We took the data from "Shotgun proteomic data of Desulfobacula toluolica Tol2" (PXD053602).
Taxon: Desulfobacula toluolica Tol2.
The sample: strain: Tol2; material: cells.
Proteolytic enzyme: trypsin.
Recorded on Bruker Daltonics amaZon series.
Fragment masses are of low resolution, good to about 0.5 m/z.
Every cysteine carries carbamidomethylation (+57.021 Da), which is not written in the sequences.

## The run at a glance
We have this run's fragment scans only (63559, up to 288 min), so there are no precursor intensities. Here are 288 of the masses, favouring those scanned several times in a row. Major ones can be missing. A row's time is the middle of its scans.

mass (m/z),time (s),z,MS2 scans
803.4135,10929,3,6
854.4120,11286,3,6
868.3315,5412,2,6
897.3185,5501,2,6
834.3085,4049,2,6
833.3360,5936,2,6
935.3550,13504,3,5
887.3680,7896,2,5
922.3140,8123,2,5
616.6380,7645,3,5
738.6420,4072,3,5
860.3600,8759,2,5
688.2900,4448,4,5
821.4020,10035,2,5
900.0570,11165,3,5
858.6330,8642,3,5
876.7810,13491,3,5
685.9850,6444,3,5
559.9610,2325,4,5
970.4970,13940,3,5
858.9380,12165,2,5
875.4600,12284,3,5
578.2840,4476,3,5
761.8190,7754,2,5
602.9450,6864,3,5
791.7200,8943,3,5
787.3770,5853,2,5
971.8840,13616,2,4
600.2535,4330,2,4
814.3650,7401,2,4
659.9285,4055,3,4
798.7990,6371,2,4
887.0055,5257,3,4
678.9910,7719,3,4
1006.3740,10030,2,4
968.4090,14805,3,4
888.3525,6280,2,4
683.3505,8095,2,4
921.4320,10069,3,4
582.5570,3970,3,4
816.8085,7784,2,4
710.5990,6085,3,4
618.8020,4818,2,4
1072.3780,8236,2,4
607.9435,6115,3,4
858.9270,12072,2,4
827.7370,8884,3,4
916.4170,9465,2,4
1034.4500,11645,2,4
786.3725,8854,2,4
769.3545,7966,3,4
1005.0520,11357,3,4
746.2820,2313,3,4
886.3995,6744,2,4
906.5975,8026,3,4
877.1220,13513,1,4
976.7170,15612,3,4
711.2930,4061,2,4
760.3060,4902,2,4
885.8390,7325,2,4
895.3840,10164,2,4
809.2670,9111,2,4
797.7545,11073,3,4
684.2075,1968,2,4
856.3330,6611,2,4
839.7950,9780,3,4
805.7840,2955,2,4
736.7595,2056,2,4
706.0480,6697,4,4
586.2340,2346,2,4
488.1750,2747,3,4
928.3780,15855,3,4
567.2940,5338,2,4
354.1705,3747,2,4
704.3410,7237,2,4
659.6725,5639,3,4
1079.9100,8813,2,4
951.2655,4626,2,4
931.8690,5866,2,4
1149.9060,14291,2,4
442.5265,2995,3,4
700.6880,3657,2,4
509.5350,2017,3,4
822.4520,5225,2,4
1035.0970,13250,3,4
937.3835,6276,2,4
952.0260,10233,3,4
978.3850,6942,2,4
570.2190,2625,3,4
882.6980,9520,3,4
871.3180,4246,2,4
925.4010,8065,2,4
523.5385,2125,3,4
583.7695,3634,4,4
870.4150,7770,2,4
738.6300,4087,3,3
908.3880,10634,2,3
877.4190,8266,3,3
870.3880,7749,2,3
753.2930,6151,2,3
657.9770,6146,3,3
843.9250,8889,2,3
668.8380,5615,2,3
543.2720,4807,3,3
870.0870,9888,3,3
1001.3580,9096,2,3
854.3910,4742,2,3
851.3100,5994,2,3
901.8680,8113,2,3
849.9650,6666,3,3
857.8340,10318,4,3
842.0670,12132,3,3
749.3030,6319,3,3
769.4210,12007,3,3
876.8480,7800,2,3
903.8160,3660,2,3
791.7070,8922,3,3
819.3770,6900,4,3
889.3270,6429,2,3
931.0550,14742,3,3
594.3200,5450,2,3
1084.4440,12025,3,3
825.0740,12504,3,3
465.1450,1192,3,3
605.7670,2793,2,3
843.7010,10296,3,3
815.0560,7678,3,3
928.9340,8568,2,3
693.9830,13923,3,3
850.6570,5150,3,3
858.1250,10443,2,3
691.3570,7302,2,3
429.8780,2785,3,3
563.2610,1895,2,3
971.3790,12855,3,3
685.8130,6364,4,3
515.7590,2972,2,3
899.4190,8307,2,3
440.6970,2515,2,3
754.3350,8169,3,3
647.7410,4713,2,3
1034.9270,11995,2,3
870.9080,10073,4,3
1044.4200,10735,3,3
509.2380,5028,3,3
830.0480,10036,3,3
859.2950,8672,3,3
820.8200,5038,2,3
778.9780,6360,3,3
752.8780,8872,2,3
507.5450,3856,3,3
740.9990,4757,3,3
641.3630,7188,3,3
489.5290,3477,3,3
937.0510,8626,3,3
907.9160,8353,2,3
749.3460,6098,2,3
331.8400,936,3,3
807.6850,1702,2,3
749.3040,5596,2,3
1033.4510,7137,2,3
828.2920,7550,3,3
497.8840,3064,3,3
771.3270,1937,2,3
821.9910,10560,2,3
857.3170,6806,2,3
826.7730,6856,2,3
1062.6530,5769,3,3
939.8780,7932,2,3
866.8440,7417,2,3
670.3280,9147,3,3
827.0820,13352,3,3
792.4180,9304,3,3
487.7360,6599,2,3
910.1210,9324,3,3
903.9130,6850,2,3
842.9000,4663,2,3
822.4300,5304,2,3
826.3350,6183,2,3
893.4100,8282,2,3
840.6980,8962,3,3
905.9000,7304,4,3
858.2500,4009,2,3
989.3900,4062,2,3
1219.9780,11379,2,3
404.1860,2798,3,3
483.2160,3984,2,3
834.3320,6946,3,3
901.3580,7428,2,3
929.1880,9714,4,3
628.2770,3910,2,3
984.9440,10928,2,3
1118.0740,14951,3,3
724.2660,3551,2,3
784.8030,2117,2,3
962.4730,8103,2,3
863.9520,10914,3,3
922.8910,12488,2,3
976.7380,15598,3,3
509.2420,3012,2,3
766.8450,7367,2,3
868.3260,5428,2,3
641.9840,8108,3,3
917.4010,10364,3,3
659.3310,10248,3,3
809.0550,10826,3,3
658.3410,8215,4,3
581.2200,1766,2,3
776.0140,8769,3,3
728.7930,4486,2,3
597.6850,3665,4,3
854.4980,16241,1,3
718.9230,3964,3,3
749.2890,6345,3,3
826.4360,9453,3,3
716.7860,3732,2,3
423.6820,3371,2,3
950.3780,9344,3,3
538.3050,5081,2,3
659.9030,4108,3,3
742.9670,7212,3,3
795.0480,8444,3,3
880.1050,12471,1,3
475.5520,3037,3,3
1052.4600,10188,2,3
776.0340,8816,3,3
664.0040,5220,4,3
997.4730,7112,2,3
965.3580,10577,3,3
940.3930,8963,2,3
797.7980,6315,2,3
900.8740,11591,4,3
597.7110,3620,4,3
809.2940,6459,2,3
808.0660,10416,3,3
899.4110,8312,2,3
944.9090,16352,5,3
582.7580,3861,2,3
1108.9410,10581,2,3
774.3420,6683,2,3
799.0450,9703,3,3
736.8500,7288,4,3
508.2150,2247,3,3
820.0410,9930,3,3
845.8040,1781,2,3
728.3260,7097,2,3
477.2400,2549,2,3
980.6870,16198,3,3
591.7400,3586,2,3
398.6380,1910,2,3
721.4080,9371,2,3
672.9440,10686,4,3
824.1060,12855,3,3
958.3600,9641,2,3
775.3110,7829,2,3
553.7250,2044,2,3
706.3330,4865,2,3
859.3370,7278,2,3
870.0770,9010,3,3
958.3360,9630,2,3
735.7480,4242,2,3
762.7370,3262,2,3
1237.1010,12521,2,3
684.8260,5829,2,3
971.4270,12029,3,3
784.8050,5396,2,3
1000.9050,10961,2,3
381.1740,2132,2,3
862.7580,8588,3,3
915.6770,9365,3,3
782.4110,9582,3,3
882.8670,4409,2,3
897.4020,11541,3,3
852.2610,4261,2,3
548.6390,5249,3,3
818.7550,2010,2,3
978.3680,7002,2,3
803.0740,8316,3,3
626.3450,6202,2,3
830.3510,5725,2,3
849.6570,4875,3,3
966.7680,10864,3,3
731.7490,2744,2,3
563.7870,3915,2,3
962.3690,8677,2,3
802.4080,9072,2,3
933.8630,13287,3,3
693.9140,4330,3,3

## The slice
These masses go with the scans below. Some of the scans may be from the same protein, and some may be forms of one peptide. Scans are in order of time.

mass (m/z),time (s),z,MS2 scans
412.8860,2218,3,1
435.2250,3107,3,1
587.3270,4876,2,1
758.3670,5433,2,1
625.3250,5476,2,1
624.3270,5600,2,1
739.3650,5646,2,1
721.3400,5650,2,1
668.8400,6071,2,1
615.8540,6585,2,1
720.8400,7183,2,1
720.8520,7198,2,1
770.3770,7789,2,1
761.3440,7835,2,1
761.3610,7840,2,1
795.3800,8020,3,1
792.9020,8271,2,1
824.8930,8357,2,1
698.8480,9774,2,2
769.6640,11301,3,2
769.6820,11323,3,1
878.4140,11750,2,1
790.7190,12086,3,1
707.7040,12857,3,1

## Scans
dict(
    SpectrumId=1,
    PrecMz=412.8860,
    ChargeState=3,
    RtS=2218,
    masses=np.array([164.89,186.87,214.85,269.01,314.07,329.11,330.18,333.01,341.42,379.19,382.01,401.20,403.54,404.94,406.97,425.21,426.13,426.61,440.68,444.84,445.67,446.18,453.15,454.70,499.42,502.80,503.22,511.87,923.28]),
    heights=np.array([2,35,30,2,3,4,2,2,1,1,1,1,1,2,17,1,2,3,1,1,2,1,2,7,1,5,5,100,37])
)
Explained peaks:
164.89 → y3²⁺
186.87 → a2
214.85 → b2 or y4²⁺
314.07 → b3
329.11 → y3
406.97 → precursor-H2O³⁺
445.67 → b9-H2O²⁺
453.15 → y9-H2O²⁺
454.70 → b9²⁺
502.80 → y10-H2O²⁺
511.87 → y10²⁺
923.28 → y9
Match: TIVVDHSGVPGR
Confidence in the match: 98%
Competing matches: none
Protein: HdlA7: heterodisulfide reductase-like protein, iron-sulfur subunit (hdlA7, K0NPG0)

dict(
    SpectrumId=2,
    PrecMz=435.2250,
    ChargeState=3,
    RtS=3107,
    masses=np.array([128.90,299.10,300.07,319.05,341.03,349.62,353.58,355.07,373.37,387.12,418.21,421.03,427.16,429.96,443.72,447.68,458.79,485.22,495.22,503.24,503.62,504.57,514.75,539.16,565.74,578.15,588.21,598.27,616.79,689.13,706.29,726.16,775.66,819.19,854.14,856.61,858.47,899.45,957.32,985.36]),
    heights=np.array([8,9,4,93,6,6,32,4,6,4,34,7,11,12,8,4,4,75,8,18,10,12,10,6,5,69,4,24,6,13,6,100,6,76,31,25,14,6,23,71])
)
Explained peaks:
299.10 → b3
319.05 → y3
353.58 → y6²⁺
418.21 → y4
443.72 → b7²⁺
485.22 → b4
503.24 → y8²⁺
539.16 → y9²⁺
578.15 → y5
588.21 → y10²⁺
598.27 → b5
689.13 → y6-NH3
706.29 → y6
819.19 → y7
985.36 → b8
Match: KVAWIQCVGSR
Confidence in the match: 99%
Competing matches: none
Protein: HdlA7: heterodisulfide reductase-like protein, iron-sulfur subunit (hdlA7, K0NPG0)

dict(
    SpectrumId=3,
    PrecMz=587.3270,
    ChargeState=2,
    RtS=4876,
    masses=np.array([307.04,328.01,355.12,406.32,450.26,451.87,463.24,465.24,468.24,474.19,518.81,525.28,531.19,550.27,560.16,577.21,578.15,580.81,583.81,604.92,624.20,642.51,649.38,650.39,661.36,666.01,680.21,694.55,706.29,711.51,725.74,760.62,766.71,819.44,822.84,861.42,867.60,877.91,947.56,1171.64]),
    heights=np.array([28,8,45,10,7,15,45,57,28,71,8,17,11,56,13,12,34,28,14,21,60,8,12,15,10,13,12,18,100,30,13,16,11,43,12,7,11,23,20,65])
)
Explained peaks:
307.04 → y2
355.12 → b3
406.32 → y3
450.26 → b4-H2O
463.24 → y4
468.24 → b4
474.19 → y9²⁺
525.28 → b5
550.27 → y5
578.15 → precursor-H2O²⁺
624.20 → b6
649.38 → y6
706.29 → y7
711.51 → b7
819.44 → y8
867.60 → b9
947.56 → y9
Match: LLQIGVSGVCK
Confidence in the match: 99%
Competing matches: none
Protein: HdlA7: heterodisulfide reductase-like protein, iron-sulfur subunit (hdlA7, K0NPG0)

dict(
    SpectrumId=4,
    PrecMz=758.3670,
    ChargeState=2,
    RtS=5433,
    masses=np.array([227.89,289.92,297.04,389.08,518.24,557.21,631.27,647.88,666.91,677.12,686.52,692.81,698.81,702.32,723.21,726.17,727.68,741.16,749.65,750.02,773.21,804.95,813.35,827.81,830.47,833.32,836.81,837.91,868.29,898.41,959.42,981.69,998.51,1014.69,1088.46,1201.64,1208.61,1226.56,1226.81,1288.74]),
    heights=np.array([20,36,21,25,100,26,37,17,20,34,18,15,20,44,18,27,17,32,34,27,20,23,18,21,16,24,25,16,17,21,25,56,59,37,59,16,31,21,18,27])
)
Explained peaks:
289.92 → y2
297.04 → b3-H2O
389.08 → y3
518.24 → y4
557.21 → b5
631.27 → y5
702.32 → y6
749.65 → precursor-H2O²⁺
813.35 → y7-NH3
830.47 → y7
868.29 → b8-NH3
959.42 → y8
998.51 → b9
1088.46 → y9
1201.64 → y10
1208.61 → b11-H2O
1226.56 → b11
1288.74 → y11
Match: NLSIEEQAIEVDR
Confidence in the match: 99%
Competing matches: none
Protein: Inosine-5'-monophosphate dehydrogenase (guaB, K0N8P1)

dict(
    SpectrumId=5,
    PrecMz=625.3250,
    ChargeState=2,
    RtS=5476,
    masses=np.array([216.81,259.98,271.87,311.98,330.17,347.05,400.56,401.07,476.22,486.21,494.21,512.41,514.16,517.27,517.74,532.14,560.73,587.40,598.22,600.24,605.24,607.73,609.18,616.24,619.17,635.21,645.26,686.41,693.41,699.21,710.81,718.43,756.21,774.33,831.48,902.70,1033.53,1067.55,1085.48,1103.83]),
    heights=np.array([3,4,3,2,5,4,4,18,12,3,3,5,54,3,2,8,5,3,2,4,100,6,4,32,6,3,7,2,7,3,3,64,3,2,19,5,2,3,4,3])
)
Explained peaks:
259.98 → y2
347.05 → y3
401.07 → b4-H2O
476.22 → y4
514.16 → b5-H2O
517.27 → y9²⁺
532.14 → b5
560.73 → y10²⁺
605.24 → y5
616.24 → precursor-H2O²⁺
645.26 → b6
718.43 → y6
756.21 → b7-H2O
774.33 → b7
831.48 → y7
1033.53 → y9
1085.48 → b10-H2O
Match: ESMALIEESIK
Confidence in the match: 99%
Competing matches: none
Protein: HdlA7: heterodisulfide reductase-like protein, iron-sulfur subunit (hdlA7, K0NPG0)

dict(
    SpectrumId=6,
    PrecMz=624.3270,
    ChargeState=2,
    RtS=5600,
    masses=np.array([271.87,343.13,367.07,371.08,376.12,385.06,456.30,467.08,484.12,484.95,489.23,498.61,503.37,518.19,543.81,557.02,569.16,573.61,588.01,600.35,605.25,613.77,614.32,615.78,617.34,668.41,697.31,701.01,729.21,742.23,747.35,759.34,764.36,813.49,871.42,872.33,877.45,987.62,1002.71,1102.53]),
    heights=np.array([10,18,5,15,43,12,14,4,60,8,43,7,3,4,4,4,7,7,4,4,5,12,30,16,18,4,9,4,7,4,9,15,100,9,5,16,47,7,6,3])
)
Explained peaks:
271.87 → b3
343.13 → a4
371.08 → b4
376.12 → y3
456.30 → a5
484.12 → b5
484.95 → b5 M+1
489.23 → y4
600.35 → y5-NH3
617.34 → y5
742.23 → b7-NH3
747.35 → y6-NH3
759.34 → b7
764.36 → y6
872.33 → b8
877.45 → y7
Match: VGDVIFQINDK
Confidence in the match: 99%
Competing matches: none
Protein: Probable periplasmic serine endoprotease DegP-like (degP, K0NJQ0)

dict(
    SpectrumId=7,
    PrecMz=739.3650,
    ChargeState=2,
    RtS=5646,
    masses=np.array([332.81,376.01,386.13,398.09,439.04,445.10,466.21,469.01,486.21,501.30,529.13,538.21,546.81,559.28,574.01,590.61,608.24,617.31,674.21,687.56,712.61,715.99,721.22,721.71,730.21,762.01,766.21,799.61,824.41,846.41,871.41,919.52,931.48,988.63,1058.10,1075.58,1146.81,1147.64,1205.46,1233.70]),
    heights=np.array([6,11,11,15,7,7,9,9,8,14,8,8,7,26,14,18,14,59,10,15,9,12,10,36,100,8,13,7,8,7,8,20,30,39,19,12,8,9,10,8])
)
Explained peaks:
466.21 → y8²⁺
538.21 → y10²⁺
559.28 → y5
574.01 → y11²⁺
617.31 → y12²⁺
687.56 → y6
730.21 → precursor-H2O²⁺
919.52 → b9
931.48 → y8
988.63 → y9
1075.58 → y10
1146.81 → y11
1233.70 → y12
Match: IMSASGPFQGDLVR
Confidence in the match: 98%
Competing matches: none
Protein: HdlA7: heterodisulfide reductase-like protein, iron-sulfur subunit (hdlA7, K0NPG0)

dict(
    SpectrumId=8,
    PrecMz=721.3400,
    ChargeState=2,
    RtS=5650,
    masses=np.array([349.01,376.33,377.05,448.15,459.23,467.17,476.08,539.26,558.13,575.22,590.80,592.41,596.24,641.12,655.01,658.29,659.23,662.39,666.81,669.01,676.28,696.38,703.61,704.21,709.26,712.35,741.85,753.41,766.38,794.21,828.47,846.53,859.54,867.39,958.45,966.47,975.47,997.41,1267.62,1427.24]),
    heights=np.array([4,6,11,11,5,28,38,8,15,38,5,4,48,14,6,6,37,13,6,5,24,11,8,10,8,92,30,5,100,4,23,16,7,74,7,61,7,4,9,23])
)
Explained peaks:
349.01 → a3
377.05 → b3
448.15 → a4
459.23 → b4-NH3
467.17 → y3
476.08 → b4
558.13 → b5-NH3
575.22 → b5
596.24 → y4
658.29 → b6-H2O
659.23 → b6-NH3
676.28 → b6
709.26 → y5
712.35 → precursor-H2O²⁺
766.38 → y6
828.47 → b8-H2O
846.53 → b8
867.39 → y7
958.45 → b9-NH3
966.47 → y8
975.47 → b9
1267.62 → b11
Match: FDNVVTGLEYER
Confidence in the match: 99%
Competing matches: none
Protein: HdlA7: heterodisulfide reductase-like protein, iron-sulfur subunit (hdlA7, K0NPG0)

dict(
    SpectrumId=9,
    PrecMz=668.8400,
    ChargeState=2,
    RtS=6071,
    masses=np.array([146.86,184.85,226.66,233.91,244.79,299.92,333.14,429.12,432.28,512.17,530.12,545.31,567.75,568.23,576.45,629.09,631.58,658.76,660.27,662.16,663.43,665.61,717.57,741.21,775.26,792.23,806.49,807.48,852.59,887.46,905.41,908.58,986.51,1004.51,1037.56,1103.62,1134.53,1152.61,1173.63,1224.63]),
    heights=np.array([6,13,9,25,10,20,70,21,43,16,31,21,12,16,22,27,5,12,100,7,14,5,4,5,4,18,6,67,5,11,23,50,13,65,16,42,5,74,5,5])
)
Explained peaks:
146.86 → y1
184.85 → b2
233.91 → y2
299.92 → b3
333.14 → y3
429.12 → b4
432.28 → y4
512.17 → b5-H2O
530.12 → b5
545.31 → y5
567.75 → y10-H2O²⁺
775.26 → b7-NH3
792.23 → b7
807.48 → y7
887.46 → b8-H2O
905.41 → b8
908.58 → y8
986.51 → b9-H2O
1004.51 → b9
1037.56 → y9
1103.62 → b10
1134.53 → y10-H2O
1152.61 → y10
1173.63 → b11-NH3
Match: IADETFDLVVSK
Confidence in the match: 99%
Competing matches: none
Protein: FchA: methenyltetrahydrofolate cyclohydrolase (fchA, K0N5L4)

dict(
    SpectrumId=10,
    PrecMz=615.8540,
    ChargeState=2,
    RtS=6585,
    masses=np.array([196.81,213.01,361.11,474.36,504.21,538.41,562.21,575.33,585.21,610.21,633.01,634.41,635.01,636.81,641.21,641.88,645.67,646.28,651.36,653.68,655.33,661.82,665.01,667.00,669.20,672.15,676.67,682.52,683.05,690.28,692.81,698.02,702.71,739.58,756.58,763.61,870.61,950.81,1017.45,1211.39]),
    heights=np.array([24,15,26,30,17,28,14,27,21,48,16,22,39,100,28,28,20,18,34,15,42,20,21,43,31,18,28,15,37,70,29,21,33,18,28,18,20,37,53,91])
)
Explained peaks:
213.01 → b2
361.11 → y3
474.36 → y4
575.33 → y5
655.33 → b6
756.58 → b7
1017.45 → y9
Match: VIAELETLVDK via the M+1 peak
Confidence in the match: 45%
Competing matches: none
Protein: FchA: methenyltetrahydrofolate cyclohydrolase (fchA, K0N5L4), if the peptide is right

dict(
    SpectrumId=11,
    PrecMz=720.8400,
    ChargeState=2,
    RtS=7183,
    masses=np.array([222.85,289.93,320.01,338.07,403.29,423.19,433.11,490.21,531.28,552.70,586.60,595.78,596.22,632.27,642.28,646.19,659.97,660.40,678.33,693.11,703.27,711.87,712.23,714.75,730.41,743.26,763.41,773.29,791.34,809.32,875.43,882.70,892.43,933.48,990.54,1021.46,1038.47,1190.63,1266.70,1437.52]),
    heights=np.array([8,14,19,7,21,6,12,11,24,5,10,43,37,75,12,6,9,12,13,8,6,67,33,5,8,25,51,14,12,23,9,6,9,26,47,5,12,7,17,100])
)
Explained peaks:
320.01 → b3-H2O
338.07 → b3
403.29 → y3
423.19 → a4
433.11 → b4-H2O
490.21 → b5-H2O
531.28 → y4
552.70 → y10²⁺
595.78 → y11²⁺
632.27 → y5
660.40 → b7-H2O
678.33 → b7
711.87 → precursor-H2O²⁺
763.41 → y6
791.34 → b8-H2O
809.32 → b8
892.43 → b9-H2O
933.48 → y8
990.54 → y9
1021.46 → b10-NH3
1038.47 → b10
1190.63 → y11
1266.70 → b12
Match: SYSIGGLMTQLDR
Confidence in the match: 99%
Competing matches: none
Protein: HdlA7: heterodisulfide reductase-like protein, iron-sulfur subunit (hdlA7, K0NPG0)

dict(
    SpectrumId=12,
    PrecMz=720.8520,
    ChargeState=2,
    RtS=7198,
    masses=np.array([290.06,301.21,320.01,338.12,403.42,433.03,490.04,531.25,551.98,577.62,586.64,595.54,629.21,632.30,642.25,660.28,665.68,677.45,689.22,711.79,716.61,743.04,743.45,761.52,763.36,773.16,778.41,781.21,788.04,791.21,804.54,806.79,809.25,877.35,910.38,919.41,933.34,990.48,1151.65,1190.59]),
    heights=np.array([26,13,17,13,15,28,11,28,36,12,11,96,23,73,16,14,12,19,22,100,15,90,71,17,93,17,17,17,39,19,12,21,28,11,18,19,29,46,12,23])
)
The same precursor as scan 11 and at about the same time. Shared peaks include scan 11's b8, y4, y5, y6, y8, y9, y11 and y11²⁺.
Explained peaks:
290.06 → y2
320.01 → b3-H2O
338.12 → b3
531.25 → y4
595.54 → y11²⁺
632.30 → y5
660.28 → b7-H2O
677.45 → y12²⁺
711.79 → precursor-H2O²⁺
763.36 → y6
809.25 → b8
910.38 → b9
933.34 → y8
990.48 → y9
1151.65 → b11
1190.59 → y11
Match: SYSIGGLMTQLDR
Confidence in the match: 99%
Competing matches: none
Protein: HdlA7: heterodisulfide reductase-like protein, iron-sulfur subunit (hdlA7, K0NPG0)

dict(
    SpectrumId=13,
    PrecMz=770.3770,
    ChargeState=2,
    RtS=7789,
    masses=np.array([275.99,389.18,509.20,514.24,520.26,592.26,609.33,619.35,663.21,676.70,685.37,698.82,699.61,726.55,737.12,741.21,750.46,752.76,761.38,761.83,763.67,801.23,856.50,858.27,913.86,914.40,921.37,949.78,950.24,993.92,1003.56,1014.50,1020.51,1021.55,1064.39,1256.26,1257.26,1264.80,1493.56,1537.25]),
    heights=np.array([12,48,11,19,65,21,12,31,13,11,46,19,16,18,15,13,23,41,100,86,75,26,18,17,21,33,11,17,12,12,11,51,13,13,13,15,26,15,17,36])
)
Explained peaks:
389.18 → y3
509.20 → b5-NH3
520.26 → y4
609.33 → b6-H2O
619.35 → y5
685.37 → y11²⁺
750.46 → y6
761.38 → precursor-H2O²⁺
921.37 → b8
1003.56 → b9-NH3
1014.50 → y8
1020.51 → b9
Match: GILNQTYMVMLEK
Confidence in the match: 99%
Competing matches: none
Protein: MetH: 5-methyltetrahydrofolate corrinoid/iron-sulfur protein methyltransferase (metH, K0NKT0)

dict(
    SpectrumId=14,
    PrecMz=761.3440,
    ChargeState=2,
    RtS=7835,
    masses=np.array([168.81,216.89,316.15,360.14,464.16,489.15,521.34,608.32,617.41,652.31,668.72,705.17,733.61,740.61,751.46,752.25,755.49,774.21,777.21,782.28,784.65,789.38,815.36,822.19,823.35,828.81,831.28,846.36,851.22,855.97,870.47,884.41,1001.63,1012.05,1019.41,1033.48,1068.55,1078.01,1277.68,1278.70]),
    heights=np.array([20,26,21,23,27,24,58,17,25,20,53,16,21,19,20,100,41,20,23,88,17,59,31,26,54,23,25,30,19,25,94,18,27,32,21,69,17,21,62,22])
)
Explained peaks:
360.14 → b3
464.16 → y4
489.15 → b4
521.34 → y5
652.31 → b5
668.72 → y6
705.17 → y12²⁺
752.25 → precursor-H2O²⁺
755.49 → y7
870.47 → y8
1001.63 → b8
1033.48 → y9
1277.68 → y11
1278.70 → y11 M+1
Match: IMDEYDSFGFGLK
Confidence in the match: 99%
Competing matches: none
Protein: Probable periplasmic serine endoprotease DegP-like (degP, K0NJQ0)

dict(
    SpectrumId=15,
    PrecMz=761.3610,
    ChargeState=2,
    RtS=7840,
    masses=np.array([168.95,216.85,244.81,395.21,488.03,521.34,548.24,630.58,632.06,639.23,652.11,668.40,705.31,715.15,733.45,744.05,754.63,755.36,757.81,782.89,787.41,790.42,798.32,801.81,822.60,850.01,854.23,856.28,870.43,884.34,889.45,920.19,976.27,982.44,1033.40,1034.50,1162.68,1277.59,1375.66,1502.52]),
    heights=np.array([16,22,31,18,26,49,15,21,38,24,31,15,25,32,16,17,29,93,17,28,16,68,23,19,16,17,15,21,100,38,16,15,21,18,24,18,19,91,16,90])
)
The same precursor as scan 14 and at about the same time. Recurring here: that scan's b5, y5, y6, y7, y8, y9, y11 and y12²⁺.
Explained peaks:
244.81 → b2
521.34 → y5
639.23 → y11²⁺
652.11 → b5
668.40 → y6
705.31 → y12²⁺
755.36 → y7
854.23 → b7
870.43 → y8
1033.40 → y9
1034.50 → y9 M+1
1162.68 → y10
1277.59 → y11
1375.66 → b12
Match: IMDEYDSFGFGLK
Confidence in the match: 99%
Competing matches: none
Protein: Probable periplasmic serine endoprotease DegP-like (degP, K0NJQ0)

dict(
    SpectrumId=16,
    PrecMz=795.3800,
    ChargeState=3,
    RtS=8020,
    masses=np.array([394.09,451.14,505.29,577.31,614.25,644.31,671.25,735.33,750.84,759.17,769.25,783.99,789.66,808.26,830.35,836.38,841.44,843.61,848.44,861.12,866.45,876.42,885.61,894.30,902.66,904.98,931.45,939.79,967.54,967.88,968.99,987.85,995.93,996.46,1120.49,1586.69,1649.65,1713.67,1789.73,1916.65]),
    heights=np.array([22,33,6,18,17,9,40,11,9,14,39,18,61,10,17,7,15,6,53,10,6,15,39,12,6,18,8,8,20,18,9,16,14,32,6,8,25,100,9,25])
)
Explained peaks:
394.09 → y3
451.14 → y4
577.31 → b5
614.25 → y5
671.25 → y6
735.33 → b7
769.25 → y15²⁺
789.66 → precursor-H2O³⁺
808.26 → b16²⁺
830.35 → b8-H2O
841.44 → y8
848.44 → b8
876.42 → y17²⁺
885.61 → b18²⁺
939.79 → y19²⁺
967.54 → b19²⁺
996.46 → b20²⁺
Match: MVQFAGTLPNVAVSQAVGYGCSK
Confidence in the match: 99%
Competing matches: none
Protein: HdlA7: heterodisulfide reductase-like protein, iron-sulfur subunit (hdlA7, K0NPG0)

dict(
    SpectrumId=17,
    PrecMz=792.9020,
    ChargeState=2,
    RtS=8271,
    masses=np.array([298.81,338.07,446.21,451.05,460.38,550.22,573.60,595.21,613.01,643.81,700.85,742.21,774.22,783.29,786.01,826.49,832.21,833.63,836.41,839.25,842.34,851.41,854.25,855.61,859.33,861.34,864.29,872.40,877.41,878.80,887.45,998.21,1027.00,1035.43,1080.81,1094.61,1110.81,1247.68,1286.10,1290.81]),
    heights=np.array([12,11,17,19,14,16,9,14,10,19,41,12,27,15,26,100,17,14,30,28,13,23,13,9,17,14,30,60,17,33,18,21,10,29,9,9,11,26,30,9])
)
Explained peaks:
338.07 → y2
451.05 → y3
550.22 → y4
595.21 → y9²⁺
643.81 → y10²⁺
700.85 → y11²⁺
742.21 → b7-NH3
826.49 → y6
854.25 → b8-H2O
872.40 → b8
1035.43 → b9
1247.68 → b11
Match: AINPYAEIYVLYR
Confidence in the match: 99%
Competing matches: none
Protein: HdlA7: heterodisulfide reductase-like protein, iron-sulfur subunit (hdlA7, K0NPG0)

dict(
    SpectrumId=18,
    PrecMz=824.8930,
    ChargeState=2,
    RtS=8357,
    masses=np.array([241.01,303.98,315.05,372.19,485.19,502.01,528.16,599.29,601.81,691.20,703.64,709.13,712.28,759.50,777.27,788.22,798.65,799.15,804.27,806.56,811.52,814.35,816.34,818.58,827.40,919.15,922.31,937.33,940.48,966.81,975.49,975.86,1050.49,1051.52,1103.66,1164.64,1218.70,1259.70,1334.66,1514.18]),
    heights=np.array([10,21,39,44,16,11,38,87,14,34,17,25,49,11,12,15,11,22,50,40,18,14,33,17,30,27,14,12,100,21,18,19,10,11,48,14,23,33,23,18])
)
Explained peaks:
315.05 → y3
372.19 → y4
485.19 → y5
528.16 → b5-H2O
599.29 → y6
691.20 → b6-H2O
709.13 → b6
712.28 → y7
804.27 → b7-H2O
816.34 → precursor-H2O²⁺
827.40 → y8
919.15 → b8-H2O
937.33 → b8
940.48 → y9
1050.49 → b9
1103.66 → y10
1164.64 → b10
1218.70 → y11
1334.66 → b12
Match: ELGMDYIDINLGPAK
Confidence in the match: 99%
Competing matches: none
Protein: MetH: 5-methyltetrahydrofolate corrinoid/iron-sulfur protein methyltransferase (metH, K0NKT0)

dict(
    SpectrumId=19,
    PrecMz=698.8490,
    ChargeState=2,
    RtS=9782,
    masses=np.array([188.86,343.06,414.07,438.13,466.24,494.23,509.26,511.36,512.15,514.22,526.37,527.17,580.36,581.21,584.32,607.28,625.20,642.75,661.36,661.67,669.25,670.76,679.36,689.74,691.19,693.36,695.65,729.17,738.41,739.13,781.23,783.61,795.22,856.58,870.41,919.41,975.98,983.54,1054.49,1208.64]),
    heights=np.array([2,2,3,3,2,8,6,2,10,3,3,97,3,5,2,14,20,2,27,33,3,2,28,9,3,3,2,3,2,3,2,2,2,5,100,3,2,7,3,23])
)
Explained peaks:
343.06 → b4
414.07 → b5
509.26 → b6-H2O
527.17 → b6
584.32 → b7
625.20 → y6-H2O
679.36 → b8-H2O
689.74 → precursor-H2O²⁺
870.41 → y9
983.54 → y10
1054.49 → y11
1208.64 → b13
Match: GVADAIGIGPDEILG
Confidence in the match: 90%
Competing matches: none
Protein: Catalase (katA, K0NFC6)

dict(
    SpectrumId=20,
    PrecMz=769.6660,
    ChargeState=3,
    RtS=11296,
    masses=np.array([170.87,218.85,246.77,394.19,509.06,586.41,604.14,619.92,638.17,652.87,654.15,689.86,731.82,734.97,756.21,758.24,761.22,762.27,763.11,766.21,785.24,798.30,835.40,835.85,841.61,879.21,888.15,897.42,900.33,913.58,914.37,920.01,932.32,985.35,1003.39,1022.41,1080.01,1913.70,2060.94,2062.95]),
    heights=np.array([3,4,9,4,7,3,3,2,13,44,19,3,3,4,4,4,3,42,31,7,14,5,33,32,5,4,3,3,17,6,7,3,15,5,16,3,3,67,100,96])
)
Explained peaks:
394.19 → b3
509.06 → b4
604.14 → y9²⁺
638.17 → b5
652.87 → y10²⁺
654.15 → y5-NH3
762.27 → y12²⁺
785.24 → b6
835.40 → y13²⁺
900.33 → y14²⁺
913.58 → y7
914.37 → b7-H2O
932.32 → b7
985.35 → b8-H2O
1003.39 → b8
1913.70 → y15
2060.94 → y16
Match: DMFDEFFAPFFNQRPENR
Confidence in the match: 99%
Competing matches: none
Protein: Probable periplasmic serine endoprotease DegP-like (degP, K0NJQ0)

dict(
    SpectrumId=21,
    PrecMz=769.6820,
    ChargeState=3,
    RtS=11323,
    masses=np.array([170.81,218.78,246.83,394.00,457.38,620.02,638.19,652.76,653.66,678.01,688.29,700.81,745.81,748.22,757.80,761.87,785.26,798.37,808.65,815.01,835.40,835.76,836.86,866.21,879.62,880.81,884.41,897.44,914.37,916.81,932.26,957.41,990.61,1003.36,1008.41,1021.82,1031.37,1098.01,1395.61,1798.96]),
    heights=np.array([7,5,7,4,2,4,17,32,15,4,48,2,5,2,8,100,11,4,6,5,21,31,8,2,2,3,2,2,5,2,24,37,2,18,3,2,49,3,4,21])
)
The same precursor as scan 20 and at about the same time. The peaks in common include that scan's b3, b5, b6, b7, b8, y10²⁺, y12²⁺ and y13²⁺.
Explained peaks:
246.83 → b2
394.00 → b3
457.38 → y7²⁺
638.19 → b5
652.76 → y10²⁺
688.29 → y11²⁺
745.81 → b12-H2O²⁺
761.87 → y12²⁺
785.26 → b6
835.76 → y13²⁺
914.37 → b7-H2O
932.26 → b7
957.41 → y15²⁺
1003.36 → b8
1031.37 → y16²⁺
1798.96 → y14
Match: DMFDEFFAPFFNQRPENR
Confidence in the match: 90%
Competing matches: none
Protein: Probable periplasmic serine endoprotease DegP-like (degP, K0NJQ0)

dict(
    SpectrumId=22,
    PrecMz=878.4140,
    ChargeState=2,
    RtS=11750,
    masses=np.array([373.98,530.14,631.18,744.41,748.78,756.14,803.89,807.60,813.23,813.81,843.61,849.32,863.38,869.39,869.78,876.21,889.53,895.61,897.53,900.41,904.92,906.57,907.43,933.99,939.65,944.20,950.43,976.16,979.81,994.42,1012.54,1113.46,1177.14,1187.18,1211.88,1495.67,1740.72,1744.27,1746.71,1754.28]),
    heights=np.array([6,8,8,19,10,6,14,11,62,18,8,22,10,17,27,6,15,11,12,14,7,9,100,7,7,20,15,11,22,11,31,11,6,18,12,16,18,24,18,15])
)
Explained peaks:
530.14 → b5
631.18 → b6
744.41 → b7
849.32 → y7
869.39 → precursor-H2O²⁺
889.53 → b8-H2O
907.43 → b8
994.42 → b9
1012.54 → y8
1495.67 → b13
Match: VIMGETLYSDSWLEI
Confidence in the match: 99%
Competing matches: none
Protein: MetH: 5-methyltetrahydrofolate corrinoid/iron-sulfur protein methyltransferase (metH, K0NKT0)

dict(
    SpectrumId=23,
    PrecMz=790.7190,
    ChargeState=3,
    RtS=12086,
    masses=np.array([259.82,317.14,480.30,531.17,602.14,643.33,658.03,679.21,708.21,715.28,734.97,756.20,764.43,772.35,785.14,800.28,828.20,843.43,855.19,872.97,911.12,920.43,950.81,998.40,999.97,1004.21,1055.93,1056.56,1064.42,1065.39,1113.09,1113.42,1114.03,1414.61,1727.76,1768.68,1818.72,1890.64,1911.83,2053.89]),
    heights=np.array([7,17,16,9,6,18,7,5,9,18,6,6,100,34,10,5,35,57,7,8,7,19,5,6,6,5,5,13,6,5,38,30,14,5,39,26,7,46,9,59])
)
Explained peaks:
317.14 → y3
480.30 → y4
531.17 → b5
602.14 → b6
643.33 → y5
658.03 → y11²⁺
708.21 → b13²⁺
715.28 → b7
764.43 → y13²⁺ or b14²⁺
772.35 → y6
800.28 → b15²⁺
828.20 → y14²⁺
843.43 → y7 or b8
920.43 → y16²⁺
998.40 → y18²⁺
1055.93 → b19²⁺
1056.56 → b10
1064.42 → y19²⁺
1414.61 → b13
1727.76 → b16
1768.68 → y15
2053.89 → b18
Match: GWMGVAIQNVTEQLAEYYGIK
Confidence in the match: 99%
Competing matches: none
Protein: Probable periplasmic serine endoprotease DegP-like (degP, K0NJQ0)

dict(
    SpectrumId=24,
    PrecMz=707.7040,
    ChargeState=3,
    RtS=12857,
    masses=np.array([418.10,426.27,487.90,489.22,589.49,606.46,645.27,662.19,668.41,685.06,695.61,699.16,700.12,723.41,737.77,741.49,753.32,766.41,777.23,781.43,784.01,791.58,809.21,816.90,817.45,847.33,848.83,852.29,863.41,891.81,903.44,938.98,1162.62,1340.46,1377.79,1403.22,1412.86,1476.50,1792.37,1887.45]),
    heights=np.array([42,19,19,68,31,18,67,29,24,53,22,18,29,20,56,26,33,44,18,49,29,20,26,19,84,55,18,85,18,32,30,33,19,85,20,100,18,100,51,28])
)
Explained peaks:
418.10 → y3
426.27 → b5
489.22 → y4
589.49 → y11²⁺
645.27 → y6
662.19 → y12-NH3²⁺ or y12-H2O²⁺
668.41 → b7
781.43 → b8
784.01 → y14²⁺
816.90 → b16²⁺
848.83 → y15²⁺
852.29 → b17²⁺
1162.62 → b11
1340.46 → y12
Match: AALAVELIYFANEAGVANER
Confidence in the match: 90%
Competing matches: none
Protein: MetH: 5-methyltetrahydrofolate corrinoid/iron-sulfur protein methyltransferase (metH, K0NKT0)

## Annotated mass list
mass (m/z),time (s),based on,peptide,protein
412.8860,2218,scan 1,TIVVDHSGVPGR,hdlA7
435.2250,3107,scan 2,KVAWIQCVGSR,hdlA7
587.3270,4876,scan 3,LLQIGVSGVCK,hdlA7
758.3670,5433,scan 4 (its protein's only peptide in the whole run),NLSIEEQAIEVDR,guaB (rests on one peptide)
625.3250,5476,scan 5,ESMALIEESIK,hdlA7
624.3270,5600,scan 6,VGDVIFQINDK,degP
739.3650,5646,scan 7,IMSASGPFQGDLVR,hdlA7
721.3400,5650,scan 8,FDNVVTGLEYER,hdlA7
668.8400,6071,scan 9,IADETFDLVVSK,fchA
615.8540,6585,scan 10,VIAELETLVDK via the M+1 peak (only a guess),"fchA, if the peptide is right"
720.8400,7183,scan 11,SYSIGGLMTQLDR,hdlA7
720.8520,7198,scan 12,SYSIGGLMTQLDR,hdlA7
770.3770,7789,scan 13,GILNQTYMVMLEK,metH
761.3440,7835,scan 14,IMDEYDSFGFGLK,degP
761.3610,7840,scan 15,IMDEYDSFGFGLK,degP
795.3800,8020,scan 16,MVQFAGTLPNVAVSQAVGYGCSK,hdlA7
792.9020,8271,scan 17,AINPYAEIYVLYR,hdlA7
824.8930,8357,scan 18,ELGMDYIDINLGPAK,metH
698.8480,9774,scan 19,GVADAIGIGPDEILG,katA
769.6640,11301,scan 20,DMFDEFFAPFFNQRPENR,degP
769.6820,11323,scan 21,DMFDEFFAPFFNQRPENR,degP
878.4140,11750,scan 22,VIMGETLYSDSWLEI,metH
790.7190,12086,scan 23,GWMGVAIQNVTEQLAEYYGIK,degP
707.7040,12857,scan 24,AALAVELIYFANEAGVANER,metH

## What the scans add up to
- Scans 1, 2, 3, 5, 7, 8, 11, 12, 16 and 17: 9 peptides of HdlA7: heterodisulfide reductase-like protein, iron-sulfur subunit (hdlA7, K0NPG0). These scans cover residues 53-65, 222-247, 256-266, 487-520, 582-592, 678-689 and 788-800 of its 1023 residues.
- Scans 6, 14, 15, 20, 21 and 23: 4 peptides of Probable periplasmic serine endoprotease DegP-like (degP, K0NJQ0). These scans cover residues 77-94, 269-289, 312-322 and 373-385 of its 472 residues.
- Scans 13, 18, 22 and 24: 4 peptides of MetH: 5-methyltetrahydrofolate corrinoid/iron-sulfur protein methyltransferase (metH, K0NKT0). These scans cover residues 41-55, 146-165, 218-230 and 287-301 of its 301 residues.